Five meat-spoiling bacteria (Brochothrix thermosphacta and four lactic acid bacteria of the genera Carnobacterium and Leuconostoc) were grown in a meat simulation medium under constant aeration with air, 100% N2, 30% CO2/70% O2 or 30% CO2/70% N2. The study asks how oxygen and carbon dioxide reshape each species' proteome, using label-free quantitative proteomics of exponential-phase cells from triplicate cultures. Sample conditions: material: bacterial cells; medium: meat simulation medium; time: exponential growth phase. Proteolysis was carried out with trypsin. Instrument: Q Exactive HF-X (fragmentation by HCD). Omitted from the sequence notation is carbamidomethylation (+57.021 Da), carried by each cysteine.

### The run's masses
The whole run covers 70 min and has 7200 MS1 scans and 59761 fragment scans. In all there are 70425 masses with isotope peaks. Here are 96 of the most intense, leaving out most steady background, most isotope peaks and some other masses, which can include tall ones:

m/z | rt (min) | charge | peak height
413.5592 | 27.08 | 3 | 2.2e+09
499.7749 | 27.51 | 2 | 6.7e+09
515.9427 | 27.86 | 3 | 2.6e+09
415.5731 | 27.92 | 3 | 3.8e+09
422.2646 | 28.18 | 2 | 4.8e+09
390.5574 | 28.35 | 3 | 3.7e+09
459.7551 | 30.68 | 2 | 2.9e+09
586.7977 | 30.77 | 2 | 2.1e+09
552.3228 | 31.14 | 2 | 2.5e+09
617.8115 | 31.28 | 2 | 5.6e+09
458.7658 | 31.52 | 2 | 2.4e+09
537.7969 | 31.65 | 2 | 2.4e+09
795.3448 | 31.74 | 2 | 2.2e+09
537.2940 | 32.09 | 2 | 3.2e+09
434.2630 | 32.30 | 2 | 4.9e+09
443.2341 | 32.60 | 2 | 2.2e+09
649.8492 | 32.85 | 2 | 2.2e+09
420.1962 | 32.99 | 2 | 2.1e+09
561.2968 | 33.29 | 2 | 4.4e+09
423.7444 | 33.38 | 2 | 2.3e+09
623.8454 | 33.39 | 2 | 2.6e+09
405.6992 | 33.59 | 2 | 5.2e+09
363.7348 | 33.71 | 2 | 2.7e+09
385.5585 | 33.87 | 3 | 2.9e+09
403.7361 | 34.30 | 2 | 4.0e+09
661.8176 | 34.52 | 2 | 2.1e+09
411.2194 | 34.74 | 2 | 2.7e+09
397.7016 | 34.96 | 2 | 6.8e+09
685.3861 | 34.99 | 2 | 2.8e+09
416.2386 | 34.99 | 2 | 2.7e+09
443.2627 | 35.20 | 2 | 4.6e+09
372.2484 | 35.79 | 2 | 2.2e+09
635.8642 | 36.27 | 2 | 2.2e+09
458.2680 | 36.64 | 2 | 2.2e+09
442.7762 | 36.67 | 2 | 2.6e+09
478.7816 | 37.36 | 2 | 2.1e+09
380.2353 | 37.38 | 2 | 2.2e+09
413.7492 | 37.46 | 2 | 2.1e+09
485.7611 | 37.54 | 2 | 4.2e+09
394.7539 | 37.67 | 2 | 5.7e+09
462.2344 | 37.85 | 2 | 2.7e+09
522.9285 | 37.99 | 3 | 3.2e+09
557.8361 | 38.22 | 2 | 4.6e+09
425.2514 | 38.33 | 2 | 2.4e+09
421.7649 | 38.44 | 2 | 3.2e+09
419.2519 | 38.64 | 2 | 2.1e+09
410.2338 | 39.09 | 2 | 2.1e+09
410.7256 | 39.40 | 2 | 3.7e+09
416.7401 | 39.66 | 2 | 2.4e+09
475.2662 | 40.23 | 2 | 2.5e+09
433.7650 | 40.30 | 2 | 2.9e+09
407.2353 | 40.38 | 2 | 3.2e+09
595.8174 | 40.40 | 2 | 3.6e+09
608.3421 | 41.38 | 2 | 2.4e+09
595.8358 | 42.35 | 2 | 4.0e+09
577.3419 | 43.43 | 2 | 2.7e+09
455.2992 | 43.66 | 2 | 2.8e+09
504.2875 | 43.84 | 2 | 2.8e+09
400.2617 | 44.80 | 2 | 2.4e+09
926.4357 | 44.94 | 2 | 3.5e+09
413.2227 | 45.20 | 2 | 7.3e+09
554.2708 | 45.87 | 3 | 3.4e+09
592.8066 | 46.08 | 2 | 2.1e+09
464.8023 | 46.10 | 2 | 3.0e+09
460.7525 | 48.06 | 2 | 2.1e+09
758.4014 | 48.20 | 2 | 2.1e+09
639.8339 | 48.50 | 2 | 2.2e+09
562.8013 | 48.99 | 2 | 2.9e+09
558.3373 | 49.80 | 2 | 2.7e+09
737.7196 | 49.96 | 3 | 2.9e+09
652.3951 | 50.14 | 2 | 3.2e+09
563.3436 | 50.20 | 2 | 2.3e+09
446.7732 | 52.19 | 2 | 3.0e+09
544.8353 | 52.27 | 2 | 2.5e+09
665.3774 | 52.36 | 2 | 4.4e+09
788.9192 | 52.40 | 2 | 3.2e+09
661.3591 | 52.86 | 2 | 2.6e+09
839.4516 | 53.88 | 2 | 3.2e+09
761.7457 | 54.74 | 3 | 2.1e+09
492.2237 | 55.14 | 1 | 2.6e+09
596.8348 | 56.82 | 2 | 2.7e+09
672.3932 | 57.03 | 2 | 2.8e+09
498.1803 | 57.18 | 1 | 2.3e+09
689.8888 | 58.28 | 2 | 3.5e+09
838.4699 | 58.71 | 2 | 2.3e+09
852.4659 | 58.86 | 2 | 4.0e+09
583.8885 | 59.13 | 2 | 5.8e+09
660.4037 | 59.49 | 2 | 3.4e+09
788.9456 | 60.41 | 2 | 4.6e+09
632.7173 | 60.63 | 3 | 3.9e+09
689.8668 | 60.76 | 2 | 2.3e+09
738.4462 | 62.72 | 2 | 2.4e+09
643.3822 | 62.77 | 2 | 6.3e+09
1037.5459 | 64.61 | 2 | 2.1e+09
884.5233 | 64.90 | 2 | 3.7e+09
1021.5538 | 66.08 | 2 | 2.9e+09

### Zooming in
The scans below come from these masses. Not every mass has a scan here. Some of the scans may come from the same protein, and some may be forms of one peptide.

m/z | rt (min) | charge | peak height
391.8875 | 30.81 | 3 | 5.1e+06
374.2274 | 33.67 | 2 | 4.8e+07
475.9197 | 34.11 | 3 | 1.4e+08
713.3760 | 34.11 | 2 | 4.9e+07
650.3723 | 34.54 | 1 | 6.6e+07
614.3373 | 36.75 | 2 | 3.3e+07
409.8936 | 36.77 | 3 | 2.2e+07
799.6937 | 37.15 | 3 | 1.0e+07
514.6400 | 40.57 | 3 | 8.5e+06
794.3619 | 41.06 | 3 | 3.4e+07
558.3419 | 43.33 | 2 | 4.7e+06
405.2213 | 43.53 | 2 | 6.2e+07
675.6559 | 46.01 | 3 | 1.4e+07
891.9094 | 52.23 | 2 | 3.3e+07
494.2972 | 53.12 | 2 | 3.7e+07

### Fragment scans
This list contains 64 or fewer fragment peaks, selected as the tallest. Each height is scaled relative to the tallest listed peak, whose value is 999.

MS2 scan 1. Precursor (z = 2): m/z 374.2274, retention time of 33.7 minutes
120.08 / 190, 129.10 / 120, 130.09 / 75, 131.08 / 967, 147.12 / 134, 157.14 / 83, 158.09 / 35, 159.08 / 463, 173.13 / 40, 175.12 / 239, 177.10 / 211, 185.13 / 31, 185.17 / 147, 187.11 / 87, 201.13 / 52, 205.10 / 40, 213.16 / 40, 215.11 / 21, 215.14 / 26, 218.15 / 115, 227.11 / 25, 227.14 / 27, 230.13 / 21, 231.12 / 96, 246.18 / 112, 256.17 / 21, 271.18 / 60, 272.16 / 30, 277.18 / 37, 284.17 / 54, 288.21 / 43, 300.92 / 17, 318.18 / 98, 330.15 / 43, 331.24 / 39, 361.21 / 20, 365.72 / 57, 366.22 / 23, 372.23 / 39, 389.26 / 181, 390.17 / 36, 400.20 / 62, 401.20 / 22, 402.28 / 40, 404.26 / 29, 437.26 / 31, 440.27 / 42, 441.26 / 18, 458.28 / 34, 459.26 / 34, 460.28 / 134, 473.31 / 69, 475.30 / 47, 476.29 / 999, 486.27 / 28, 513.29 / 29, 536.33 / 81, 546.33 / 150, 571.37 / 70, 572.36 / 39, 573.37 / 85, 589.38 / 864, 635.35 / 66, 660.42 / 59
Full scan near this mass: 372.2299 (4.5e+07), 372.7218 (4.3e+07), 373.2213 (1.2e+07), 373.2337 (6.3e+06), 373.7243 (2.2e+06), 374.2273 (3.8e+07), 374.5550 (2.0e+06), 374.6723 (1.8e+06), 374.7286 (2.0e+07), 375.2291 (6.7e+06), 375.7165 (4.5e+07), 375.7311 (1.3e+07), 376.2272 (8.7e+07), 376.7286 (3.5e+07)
Assignments:
131.08	a_2
157.14	int AL-CO
158.09	y_1-NH3
159.08	b_2
173.13	int LS-CO
175.12	y_1
185.13	int AL
201.13	int LS
215.14	int TL
230.13	y_4-NH3^2
271.18	y_2-NH3
288.21	y_2
372.23	y_3-NH3
389.26	y_3
458.28	y_4-H2O
459.26	y_4-NH3
476.29	y_4
571.37	y_5-H2O
589.38	y_5
660.42	y_6
Leading candidate: SALSTLR
Certainty: 99%
Alternatives: none in contention
From: GTPase Era (era, A0A2X0PX26)

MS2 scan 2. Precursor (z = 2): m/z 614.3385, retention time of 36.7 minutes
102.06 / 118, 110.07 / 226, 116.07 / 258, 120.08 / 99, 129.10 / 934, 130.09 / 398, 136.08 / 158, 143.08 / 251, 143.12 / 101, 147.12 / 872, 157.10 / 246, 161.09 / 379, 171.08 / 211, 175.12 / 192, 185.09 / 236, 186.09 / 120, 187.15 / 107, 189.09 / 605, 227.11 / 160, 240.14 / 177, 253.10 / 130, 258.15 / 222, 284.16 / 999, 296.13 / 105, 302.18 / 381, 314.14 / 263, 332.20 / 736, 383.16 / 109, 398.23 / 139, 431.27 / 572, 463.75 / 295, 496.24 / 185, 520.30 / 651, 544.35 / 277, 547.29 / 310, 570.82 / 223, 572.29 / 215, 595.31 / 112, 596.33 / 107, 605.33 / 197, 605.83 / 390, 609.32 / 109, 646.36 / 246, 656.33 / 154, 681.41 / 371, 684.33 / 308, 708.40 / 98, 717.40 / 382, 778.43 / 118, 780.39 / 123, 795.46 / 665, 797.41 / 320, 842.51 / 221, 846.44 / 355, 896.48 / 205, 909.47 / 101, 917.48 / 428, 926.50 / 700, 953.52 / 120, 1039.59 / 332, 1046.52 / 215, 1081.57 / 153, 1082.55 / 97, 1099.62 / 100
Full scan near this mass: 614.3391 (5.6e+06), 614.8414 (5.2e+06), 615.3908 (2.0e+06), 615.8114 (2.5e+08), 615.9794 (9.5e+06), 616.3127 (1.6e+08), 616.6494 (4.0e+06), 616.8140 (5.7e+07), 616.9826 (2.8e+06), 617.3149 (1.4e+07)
Assignments:
110.07	imm H
129.10	y_1-H2O
130.09	y_1-NH3
147.12	y_1
157.10	int VG
161.09	a_2
171.08	b_2-H2O
186.09	int GQ
189.09	b_2
258.15	y_2-NH3
284.16	b_3-H2O
302.18	b_3
332.20	y_3
383.16	int MNH
398.23	y_7^2
431.27	y_4
463.75	y_8^2
496.24	int LMNH
520.30	y_9^2
544.35	y_5
570.82	y_10^2
605.33	prec-H2O^2
605.83	prec-NH3^2
656.33	a_6
681.41	y_6
684.33	b_6
778.43	y_7-NH3
780.39	b_7-NH3
795.46	y_7
797.41	b_7
896.48	b_8
909.47	y_8-NH3
926.50	y_8
1039.59	y_9
1081.57	b_10
Leading candidate: STLMNHIVGQK
Certainty: 99%
Alternatives: none in contention
From: GTPase Era (era, A0A2X0PX26)

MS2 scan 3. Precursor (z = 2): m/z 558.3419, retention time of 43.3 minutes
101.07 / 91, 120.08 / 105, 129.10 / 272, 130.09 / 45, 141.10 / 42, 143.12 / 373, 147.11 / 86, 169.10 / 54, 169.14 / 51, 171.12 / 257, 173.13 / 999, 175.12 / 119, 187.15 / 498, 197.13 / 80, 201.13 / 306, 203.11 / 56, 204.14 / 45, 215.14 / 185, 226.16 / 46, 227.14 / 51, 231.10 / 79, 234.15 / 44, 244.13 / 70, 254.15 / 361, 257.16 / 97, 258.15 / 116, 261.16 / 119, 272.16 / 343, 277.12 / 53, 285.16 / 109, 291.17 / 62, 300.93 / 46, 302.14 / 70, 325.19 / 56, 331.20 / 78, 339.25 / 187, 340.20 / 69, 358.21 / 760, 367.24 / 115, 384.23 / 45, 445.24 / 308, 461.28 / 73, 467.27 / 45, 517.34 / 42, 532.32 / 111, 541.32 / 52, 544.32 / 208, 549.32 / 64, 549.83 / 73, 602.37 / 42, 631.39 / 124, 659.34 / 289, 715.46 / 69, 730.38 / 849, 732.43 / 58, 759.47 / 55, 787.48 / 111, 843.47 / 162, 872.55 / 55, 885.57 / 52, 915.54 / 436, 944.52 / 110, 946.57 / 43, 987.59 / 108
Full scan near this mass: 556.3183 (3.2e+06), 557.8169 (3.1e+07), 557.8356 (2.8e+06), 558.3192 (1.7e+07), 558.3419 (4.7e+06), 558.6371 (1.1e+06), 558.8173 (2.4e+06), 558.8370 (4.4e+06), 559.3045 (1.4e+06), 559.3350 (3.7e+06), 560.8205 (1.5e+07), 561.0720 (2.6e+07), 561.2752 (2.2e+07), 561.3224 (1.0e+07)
Assignments:
129.10	y_1-H2O
130.09	y_1-NH3
147.11	y_1
234.15	y_2
244.13	b_2
291.17	y_3
517.34	y_5
549.83	prec-NH3^2
759.47	y_7
872.55	y_8
987.59	y_9
Leading candidate: KDIEILLGSK
Certainty: 90%
Alternatives: none in contention
From: GTPase Era (era, A0A2X0PX26)
Likely co-fragmented peptide: GLTIADVSPGGK, 2+, precursor 557.82. Ions: b_2 171.12, y_2 204.14, y_3 261.16, b_3 272.16, y_4 358.21, y_5 445.24, y_6 544.32, y_7 659.34, y_8 730.38, y_9 843.47, y_10 944.52

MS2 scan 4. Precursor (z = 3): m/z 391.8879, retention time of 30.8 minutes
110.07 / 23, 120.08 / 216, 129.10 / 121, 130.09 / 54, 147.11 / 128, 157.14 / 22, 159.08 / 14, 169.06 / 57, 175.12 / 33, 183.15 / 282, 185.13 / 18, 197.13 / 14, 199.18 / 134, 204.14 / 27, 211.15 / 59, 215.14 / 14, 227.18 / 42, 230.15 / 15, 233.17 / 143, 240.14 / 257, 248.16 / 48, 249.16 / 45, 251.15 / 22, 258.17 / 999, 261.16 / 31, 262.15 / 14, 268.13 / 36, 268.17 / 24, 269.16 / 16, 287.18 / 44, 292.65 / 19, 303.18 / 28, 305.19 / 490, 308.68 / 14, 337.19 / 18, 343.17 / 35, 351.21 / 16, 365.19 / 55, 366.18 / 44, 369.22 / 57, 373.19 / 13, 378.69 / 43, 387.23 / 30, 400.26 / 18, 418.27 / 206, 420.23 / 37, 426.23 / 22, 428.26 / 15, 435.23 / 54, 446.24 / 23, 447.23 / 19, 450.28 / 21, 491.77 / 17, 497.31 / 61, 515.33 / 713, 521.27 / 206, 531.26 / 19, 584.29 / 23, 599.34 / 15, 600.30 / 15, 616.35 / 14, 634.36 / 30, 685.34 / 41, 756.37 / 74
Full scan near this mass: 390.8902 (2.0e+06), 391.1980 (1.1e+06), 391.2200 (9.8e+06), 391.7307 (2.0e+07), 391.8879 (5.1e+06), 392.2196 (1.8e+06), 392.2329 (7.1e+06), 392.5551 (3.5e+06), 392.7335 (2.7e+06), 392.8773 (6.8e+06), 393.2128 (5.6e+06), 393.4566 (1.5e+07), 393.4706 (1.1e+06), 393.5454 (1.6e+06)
Assignments:
129.10	y_1-H2O
130.09	y_1-NH3
147.11	y_1
169.06	b_2
230.15	y_2-H2O
248.16	y_2
287.18	y_3-H2O
305.19	y_3
378.69	b_7^2
400.26	y_4-H2O
418.27	y_4
426.23	b_8-H2O^2
435.23	b_8^2
756.37	b_7
Leading candidate: Q(-17.03)GSMLKQIGTK
Certainty: 20%
Alternatives: QGSMLKQ(-17.03)IGTK (15%)
From: GTPase Era (era, A0A2X0PX26), if the peptide is right

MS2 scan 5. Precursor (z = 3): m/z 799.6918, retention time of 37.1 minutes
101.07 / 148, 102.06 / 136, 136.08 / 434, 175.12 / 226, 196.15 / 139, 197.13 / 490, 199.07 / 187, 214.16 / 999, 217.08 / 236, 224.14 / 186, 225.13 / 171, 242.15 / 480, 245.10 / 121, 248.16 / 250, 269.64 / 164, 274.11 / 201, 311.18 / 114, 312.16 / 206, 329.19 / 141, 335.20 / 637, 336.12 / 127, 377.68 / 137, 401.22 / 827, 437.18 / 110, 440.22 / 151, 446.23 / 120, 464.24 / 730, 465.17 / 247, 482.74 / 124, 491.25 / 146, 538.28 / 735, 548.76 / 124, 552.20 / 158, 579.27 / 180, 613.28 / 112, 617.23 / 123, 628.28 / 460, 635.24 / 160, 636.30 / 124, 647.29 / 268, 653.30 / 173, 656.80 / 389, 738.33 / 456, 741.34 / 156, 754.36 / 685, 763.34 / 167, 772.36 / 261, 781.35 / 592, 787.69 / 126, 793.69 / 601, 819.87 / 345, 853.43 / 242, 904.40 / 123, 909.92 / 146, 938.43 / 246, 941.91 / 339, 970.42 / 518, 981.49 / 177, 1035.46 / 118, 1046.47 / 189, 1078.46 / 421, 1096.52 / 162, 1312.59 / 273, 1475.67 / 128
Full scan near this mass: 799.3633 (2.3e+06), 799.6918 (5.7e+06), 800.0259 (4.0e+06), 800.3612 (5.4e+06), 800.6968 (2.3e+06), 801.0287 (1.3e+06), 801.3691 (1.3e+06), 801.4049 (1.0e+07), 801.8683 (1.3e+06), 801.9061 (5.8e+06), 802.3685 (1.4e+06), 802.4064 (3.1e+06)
Assignments:
101.07	a_1
102.06	imm E
136.08	imm Y
175.12	y_1
199.07	int SE-H2O
214.16	a_2
217.08	int SE
224.14	b_2-H2O
225.13	b_2-NH3
242.15	b_2
269.64	y_4^2
274.11	int SEG
311.18	b_3-H2O
312.16	b_3-NH3
329.19	b_3
377.68	y_6^2
401.22	y_3
440.22	b_4-H2O
482.74	y_8-NH3^2
491.25	y_8^2
538.28	y_4
548.76	y_9^2
613.28	y_10^2
656.80	y_11^2
738.33	y_12^2
741.34	b_7-H2O
754.36	y_6
793.69	prec-H2O^3
819.87	y_13^2
853.43	y_7
904.40	b_8-H2O
909.92	y_15-CH4SO^2
938.43	y_16-CH4SO^2
941.91	y_15^2
970.42	y_16^2
981.49	y_8
1046.47	y_18-CH4SO^2
1078.46	y_18^2
1096.52	y_9
1312.59	y_11
1475.67	y_12
Leading candidate: QLSEGPM(+15.99)YYSEDQVTDHPER
Certainty: 99%
Alternatives: none in contention
From: GTPase Era (era, A0A2X0PX26)

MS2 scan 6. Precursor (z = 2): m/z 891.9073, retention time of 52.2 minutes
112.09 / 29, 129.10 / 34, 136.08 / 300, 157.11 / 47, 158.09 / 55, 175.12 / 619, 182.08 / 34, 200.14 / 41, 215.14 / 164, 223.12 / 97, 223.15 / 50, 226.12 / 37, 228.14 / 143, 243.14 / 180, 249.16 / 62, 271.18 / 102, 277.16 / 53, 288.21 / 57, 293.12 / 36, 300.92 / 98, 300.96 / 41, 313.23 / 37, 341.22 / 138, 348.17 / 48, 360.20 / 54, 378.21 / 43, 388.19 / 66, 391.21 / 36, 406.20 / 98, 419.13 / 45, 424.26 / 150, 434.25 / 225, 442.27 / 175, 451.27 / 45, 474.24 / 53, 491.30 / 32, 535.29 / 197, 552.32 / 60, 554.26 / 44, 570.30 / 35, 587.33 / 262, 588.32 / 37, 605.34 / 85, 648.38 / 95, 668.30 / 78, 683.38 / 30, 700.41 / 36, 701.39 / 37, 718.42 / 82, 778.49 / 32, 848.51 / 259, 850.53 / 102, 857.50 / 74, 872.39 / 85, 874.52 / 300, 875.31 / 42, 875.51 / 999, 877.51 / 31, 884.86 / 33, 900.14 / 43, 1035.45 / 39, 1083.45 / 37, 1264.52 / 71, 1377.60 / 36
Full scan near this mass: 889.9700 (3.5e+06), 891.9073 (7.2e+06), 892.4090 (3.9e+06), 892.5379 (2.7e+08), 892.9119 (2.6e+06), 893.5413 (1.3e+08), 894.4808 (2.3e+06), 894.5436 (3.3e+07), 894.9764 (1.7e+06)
Assignments:
136.08	imm Y
182.08	y_1
215.14	a_2
243.14	b_2
293.12	y_2-H2O
378.21	a_3
388.19	b_3-H2O
406.20	b_3
554.26	y_4
668.30	y_5
872.39	y_7
1035.45	y_8
1264.52	y_10
1377.60	y_11
Leading candidate: ELYLNDYGFNKDEY
Certainty: 99%
Alternatives: none in contention
From: GTPase Era (era, A0A2X0PX26)

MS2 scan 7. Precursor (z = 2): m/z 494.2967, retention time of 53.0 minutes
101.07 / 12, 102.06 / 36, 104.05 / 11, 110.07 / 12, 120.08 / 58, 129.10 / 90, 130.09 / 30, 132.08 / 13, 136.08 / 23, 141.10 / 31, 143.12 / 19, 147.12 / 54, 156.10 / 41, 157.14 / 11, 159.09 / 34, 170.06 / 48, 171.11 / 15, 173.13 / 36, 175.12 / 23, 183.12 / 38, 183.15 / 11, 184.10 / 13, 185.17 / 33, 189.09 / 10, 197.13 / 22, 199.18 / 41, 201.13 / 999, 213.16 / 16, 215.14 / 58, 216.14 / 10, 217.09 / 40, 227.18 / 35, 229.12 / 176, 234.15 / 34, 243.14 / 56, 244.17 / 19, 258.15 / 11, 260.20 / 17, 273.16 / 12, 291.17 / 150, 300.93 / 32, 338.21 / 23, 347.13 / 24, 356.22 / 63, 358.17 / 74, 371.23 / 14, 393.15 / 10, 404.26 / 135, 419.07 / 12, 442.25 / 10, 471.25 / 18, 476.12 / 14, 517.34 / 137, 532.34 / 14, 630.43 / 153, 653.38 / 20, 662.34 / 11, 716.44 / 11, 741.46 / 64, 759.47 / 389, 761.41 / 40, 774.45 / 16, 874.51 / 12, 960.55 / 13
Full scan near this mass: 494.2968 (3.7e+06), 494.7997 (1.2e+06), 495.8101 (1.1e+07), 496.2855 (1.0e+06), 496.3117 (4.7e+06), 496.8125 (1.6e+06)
Compared with scan 3, this peptide measures about 128.09 Da lighter. The peaks in common include that scan's y_1, y_2, y_3, y_5 and y_7.
Assignments:
102.06	imm E
129.10	y_1-H2O
130.09	y_1-NH3
143.12	int LG-CO
147.12	y_1
171.11	int LG
199.18	int IL-CO
201.13	a_2
215.14	int IE-CO
216.14	y_2-H2O
227.18	int IL
229.12	b_2
234.15	y_2
243.14	int IE
258.15	int LGS
273.16	y_3-H2O
291.17	y_3
338.21	int IEI-H2O
356.22	int IEI
358.17	b_3
371.23	y_7-H2O^2
404.26	y_4
471.25	b_4
517.34	y_5
630.43	y_6
741.46	y_7-H2O
759.47	y_7
Leading candidate: DIEILLGSK
Certainty: 99%
Alternatives: none in contention
From: GTPase Era (era, A0A2X0PX26)

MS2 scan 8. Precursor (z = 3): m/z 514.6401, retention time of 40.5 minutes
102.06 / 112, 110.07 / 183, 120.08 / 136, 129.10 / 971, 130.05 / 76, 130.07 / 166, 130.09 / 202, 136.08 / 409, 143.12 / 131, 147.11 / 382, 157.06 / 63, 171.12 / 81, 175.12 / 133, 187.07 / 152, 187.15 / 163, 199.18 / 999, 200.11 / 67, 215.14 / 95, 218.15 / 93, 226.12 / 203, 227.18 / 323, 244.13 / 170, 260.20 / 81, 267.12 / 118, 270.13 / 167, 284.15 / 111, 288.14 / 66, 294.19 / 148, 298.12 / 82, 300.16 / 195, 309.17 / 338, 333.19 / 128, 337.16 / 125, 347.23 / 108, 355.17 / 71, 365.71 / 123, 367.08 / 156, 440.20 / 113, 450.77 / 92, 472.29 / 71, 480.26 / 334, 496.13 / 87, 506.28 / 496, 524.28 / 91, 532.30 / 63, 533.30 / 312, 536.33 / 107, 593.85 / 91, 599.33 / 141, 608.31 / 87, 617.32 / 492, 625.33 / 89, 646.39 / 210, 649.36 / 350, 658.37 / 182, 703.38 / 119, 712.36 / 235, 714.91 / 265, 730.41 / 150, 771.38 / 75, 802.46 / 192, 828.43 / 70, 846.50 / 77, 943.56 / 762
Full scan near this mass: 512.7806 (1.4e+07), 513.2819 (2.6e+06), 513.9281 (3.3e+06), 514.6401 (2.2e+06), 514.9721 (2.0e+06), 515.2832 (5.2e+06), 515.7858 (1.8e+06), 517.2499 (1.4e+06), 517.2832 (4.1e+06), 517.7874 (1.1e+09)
Assignments:
102.06	imm E
129.10	y_1-H2O
130.09	y_1-NH3
147.11	y_1
199.18	a_2
227.18	b_2
260.20	y_2
347.23	y_3
472.29	y_9^2
533.30	y_5
536.33	y_10^2
593.85	y_11^2
646.39	y_6
649.36	y_12-H2O^2
658.37	y_12^2
714.91	y_13^2
846.50	y_8
943.56	y_9
Leading candidate: IIEDKPTVIGESIK
Certainty: 99%
Alternatives: none in contention
From: ABC transporter domain-containing protein (BTBSAS_90047, A0A2X0QRL2)
Likely co-fragmented peptide: EGLIHFASR, 2+, precursor 515.28. Ions: y_1 175.12, b_2 187.07, b_3 300.16, y_3 333.19, y_4 480.26, y_5 617.32, y_6 730.41

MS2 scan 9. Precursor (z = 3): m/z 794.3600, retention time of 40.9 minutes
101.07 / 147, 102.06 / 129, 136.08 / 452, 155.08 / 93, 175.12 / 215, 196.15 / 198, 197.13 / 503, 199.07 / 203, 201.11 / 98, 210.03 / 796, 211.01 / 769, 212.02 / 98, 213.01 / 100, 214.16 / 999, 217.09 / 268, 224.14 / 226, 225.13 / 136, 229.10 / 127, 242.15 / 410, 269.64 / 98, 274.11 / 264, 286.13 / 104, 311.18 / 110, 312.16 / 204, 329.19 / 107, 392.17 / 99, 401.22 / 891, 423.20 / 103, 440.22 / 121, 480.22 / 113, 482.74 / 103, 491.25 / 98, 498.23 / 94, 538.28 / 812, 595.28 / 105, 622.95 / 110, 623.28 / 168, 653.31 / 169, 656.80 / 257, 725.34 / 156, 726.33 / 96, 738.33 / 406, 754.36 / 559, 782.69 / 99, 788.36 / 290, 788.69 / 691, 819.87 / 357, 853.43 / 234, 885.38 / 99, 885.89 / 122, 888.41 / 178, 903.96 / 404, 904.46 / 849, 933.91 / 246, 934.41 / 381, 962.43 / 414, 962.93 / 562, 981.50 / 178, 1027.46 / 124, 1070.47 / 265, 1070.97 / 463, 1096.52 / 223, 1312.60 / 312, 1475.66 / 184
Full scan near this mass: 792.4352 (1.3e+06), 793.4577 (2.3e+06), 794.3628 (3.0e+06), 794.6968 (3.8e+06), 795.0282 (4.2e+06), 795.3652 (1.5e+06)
Against scan 5, this peptide measures about 16.00 Da lighter. Recurring here: scan 5's y_8, y_8^2, y_9, y_11, y_11^2, y_12, y_12^2 and y_13^2. Moved by the same mass, divided by the ion's charge: scan 5's y_15^2 to 933.91, y_16^2 to 962.43, y_18^2 to 1070.47.
Assignments:
101.07	a_1
102.06	imm E
136.08	imm Y
155.08	int GP
175.12	y_1
199.07	int SE-H2O
201.11	int PM-CO
214.16	a_2
217.09	int SE
224.14	b_2-H2O
225.13	b_2-NH3
229.10	int PM
242.15	b_2
269.64	y_4^2
274.11	int SEG
286.13	int GPM
311.18	b_3-H2O
312.16	b_3-NH3
329.19	b_3
392.17	int PMY
401.22	y_3
440.22	b_4-H2O
482.74	y_8-NH3^2
491.25	y_8^2
498.23	b_5-NH3
538.28	y_4
595.28	b_6-NH3
653.31	y_5
656.80	y_11^2
725.34	b_7-H2O
726.33	b_7-NH3
738.33	y_12^2
754.36	y_6
788.36	prec-H2O^3
788.69	prec-NH3^3
819.87	y_13^2
853.43	y_7
885.38	y_14^2
885.89	y_14^2 M+1
888.41	b_8-H2O
933.91	y_15^2
934.41	y_15^2 M+1
962.43	y_16^2
962.93	y_16^2 M+1
981.50	y_8
1070.47	y_18^2
1070.97	y_18^2 M+1
1096.52	y_9
1312.60	y_11
1475.66	y_12
Leading candidate: QLSEGPMYYSEDQVTDHPER
Certainty: 99%
Alternatives: none in contention
From: GTPase Era (era, A0A2X0PX26)

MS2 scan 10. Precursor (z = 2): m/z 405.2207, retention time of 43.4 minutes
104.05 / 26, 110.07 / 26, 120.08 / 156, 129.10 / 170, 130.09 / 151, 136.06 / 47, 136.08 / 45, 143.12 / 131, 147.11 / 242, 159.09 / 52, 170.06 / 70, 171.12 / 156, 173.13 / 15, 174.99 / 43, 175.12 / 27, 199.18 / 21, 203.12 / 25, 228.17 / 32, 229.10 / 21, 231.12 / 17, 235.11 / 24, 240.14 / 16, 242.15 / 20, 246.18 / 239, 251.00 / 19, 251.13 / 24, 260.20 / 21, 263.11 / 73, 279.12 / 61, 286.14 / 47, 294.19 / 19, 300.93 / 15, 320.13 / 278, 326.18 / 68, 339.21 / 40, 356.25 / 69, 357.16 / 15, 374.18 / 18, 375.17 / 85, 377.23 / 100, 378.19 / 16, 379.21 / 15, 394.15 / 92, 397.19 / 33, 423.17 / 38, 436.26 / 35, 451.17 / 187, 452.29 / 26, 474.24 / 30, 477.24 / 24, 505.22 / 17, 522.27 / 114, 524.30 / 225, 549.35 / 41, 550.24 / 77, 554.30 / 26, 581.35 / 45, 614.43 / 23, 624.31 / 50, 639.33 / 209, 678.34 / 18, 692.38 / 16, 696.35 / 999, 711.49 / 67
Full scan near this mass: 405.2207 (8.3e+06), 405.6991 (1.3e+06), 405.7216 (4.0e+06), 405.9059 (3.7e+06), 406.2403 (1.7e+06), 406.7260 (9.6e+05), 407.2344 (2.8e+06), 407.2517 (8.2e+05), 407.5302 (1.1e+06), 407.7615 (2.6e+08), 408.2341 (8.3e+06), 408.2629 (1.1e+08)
Assignments:
104.05	imm M
120.08	imm F
129.10	y_1-H2O
130.09	y_1-NH3
143.12	a_2
147.11	y_1
171.12	b_2
203.12	int MV-CO
228.17	y_2-H2O
231.12	int MV
235.11	int DF-CO
246.18	y_2
251.13	int FM-CO
263.11	int DF
279.12	int FM
286.14	b_3
320.13	int GDF
377.23	y_3
378.19	int FMV
394.15	int DFM
451.17	int GDFM
524.30	y_4
639.33	y_5
678.34	y_6-H2O
696.35	y_6
Leading candidate: LGDFMVK
Certainty: 99%
Alternatives: none in contention
From: GTPase Era (era, A0A2X0PX26)

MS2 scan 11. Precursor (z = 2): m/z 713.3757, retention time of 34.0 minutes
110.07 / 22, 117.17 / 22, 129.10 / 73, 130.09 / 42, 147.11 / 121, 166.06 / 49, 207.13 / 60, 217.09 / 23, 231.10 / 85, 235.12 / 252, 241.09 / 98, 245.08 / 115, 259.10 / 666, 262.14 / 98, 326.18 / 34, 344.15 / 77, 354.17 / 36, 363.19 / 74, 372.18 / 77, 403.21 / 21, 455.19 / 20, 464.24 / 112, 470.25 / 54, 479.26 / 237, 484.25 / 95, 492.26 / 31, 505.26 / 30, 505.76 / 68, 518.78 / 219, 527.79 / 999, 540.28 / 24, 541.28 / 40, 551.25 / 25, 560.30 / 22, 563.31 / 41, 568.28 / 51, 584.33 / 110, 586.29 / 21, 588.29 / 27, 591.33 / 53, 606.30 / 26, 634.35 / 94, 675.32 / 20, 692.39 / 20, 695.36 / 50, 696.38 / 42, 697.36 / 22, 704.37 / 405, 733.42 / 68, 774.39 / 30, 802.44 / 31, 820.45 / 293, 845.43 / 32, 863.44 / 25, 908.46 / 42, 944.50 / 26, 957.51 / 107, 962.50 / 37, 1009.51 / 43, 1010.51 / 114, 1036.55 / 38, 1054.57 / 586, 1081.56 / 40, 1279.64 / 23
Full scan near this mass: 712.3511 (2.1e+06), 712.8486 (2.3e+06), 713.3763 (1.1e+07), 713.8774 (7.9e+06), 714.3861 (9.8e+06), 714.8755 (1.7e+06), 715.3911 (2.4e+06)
Assignments:
110.07	imm H
129.10	y_1-H2O
130.09	y_1-NH3
147.11	y_1
207.13	int PH-CO
217.09	int TD
231.10	a_2
235.12	int PH
241.09	b_2-H2O
259.10	b_2
262.14	y_2
354.17	b_3-H2O
363.19	y_3
372.18	b_3
464.24	y_4
470.25	y_9-H2O^2
479.26	y_9^2
492.26	int PHSVA
518.78	y_10-H2O^2
527.79	y_10^2
563.31	y_5
584.33	y_11^2
588.29	b_5-H2O
591.33	int PHSVAV
606.30	b_5
634.35	y_6
675.32	b_6-H2O
704.37	prec-H2O^2
733.42	y_7
774.39	b_7-H2O
802.44	y_8-H2O
820.45	y_8
845.43	b_8-H2O
863.44	b_8
944.50	b_9-H2O
957.51	y_9
962.50	b_9
1036.55	y_10-H2O
1054.57	y_10
1279.64	b_12
Leading candidate: EEIPHSVAVTTDK
Certainty: 99%
Alternatives: none in contention
From: GTPase Era (era, A0A2X0PX26)

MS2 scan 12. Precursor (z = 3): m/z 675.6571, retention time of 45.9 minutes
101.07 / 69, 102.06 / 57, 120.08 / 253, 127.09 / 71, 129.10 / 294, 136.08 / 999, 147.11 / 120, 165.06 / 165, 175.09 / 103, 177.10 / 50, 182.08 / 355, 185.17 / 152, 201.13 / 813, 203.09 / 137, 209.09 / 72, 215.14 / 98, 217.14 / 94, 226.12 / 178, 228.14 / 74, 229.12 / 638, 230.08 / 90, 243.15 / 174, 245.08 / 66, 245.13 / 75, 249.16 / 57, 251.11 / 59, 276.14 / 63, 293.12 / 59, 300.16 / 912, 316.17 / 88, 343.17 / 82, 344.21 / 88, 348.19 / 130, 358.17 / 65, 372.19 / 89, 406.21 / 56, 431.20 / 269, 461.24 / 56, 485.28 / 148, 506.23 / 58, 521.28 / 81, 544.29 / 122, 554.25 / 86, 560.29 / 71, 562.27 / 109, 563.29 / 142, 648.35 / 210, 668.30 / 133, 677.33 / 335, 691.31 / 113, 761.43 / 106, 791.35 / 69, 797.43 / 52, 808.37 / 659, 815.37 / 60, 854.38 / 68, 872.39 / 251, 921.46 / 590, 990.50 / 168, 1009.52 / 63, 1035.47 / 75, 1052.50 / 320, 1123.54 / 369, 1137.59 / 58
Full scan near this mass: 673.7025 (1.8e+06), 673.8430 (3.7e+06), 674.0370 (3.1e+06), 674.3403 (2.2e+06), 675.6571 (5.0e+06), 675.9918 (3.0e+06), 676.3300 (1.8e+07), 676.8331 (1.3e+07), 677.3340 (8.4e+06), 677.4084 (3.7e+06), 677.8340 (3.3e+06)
Relative to scan 6, the neutral mass is about 242.15 Da heavier. Shared peaks include scan 6's y_1, y_4, y_5, y_7 and y_8. Shifted by that mass: that scan's b_2 to 485.28 (b_4 here), b_3 to 648.35 (b_5 here).
Assignments:
102.06	imm E
120.08	imm F
136.08	imm Y
182.08	y_1
226.12	b_2-NH3
243.15	b_2
293.12	y_2-H2O
343.17	int LND
372.19	b_3
485.28	b_4
506.23	int YLND
554.25	y_4
648.35	b_5
668.30	y_5
761.43	b_6
815.37	y_6
854.38	y_7-H2O
872.39	y_7
990.50	b_8
1035.47	y_8
Leading candidate: NKELYLNDYGFNKDEY
Certainty: 99%
Alternatives: none in contention
From: GTPase Era (era, A0A2X0PX26)
Likely co-fragmented peptide: DIAMLMNSQSNK, 2+, precursor 676.33. Ions: y_1 147.11, b_2 229.12, b_3 300.16, y_3 348.19, b_4 431.20, b_5 544.29, y_5 563.29, y_6 677.33, y_7 808.37, y_8 921.46, y_9 1052.50, y_10 1123.54

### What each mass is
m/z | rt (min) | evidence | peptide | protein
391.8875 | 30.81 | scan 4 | Q(-17.03)GSMLKQIGTK (only a guess) | era, if the peptide is right
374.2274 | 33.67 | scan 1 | SALSTLR | era
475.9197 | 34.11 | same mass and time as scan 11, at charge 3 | EEIPHSVAVTTDK | era
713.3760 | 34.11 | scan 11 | EEIPHSVAVTTDK | era
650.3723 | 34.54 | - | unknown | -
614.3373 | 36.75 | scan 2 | STLMNHIVGQK | era
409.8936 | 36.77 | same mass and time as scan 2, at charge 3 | STLMNHIVGQK | era
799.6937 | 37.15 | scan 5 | QLSEGPM(+15.99)YYSEDQVTDHPER | era
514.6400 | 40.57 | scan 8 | IIEDKPTVIGESIK | ABC transporter domain-containing protein (A0A2X0QRL2)
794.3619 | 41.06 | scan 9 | QLSEGPMYYSEDQVTDHPER | era
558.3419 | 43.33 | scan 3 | KDIEILLGSK | era
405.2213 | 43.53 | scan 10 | LGDFMVK | era
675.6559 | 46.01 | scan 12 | NKELYLNDYGFNKDEY | era
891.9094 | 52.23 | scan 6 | ELYLNDYGFNKDEY | era
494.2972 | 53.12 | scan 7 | DIEILLGSK | era

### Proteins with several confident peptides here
- Scans 1, 2, 3, 5, 6, 7, 9, 10, 11 and 12: 9 peptides of GTPase Era (era, A0A2X0PX26). These scans cover residues 22-32, 73-86, 173-192, 209-221, 265-274 and 289-304 of its 304 residues. Scan 4 may belong here too.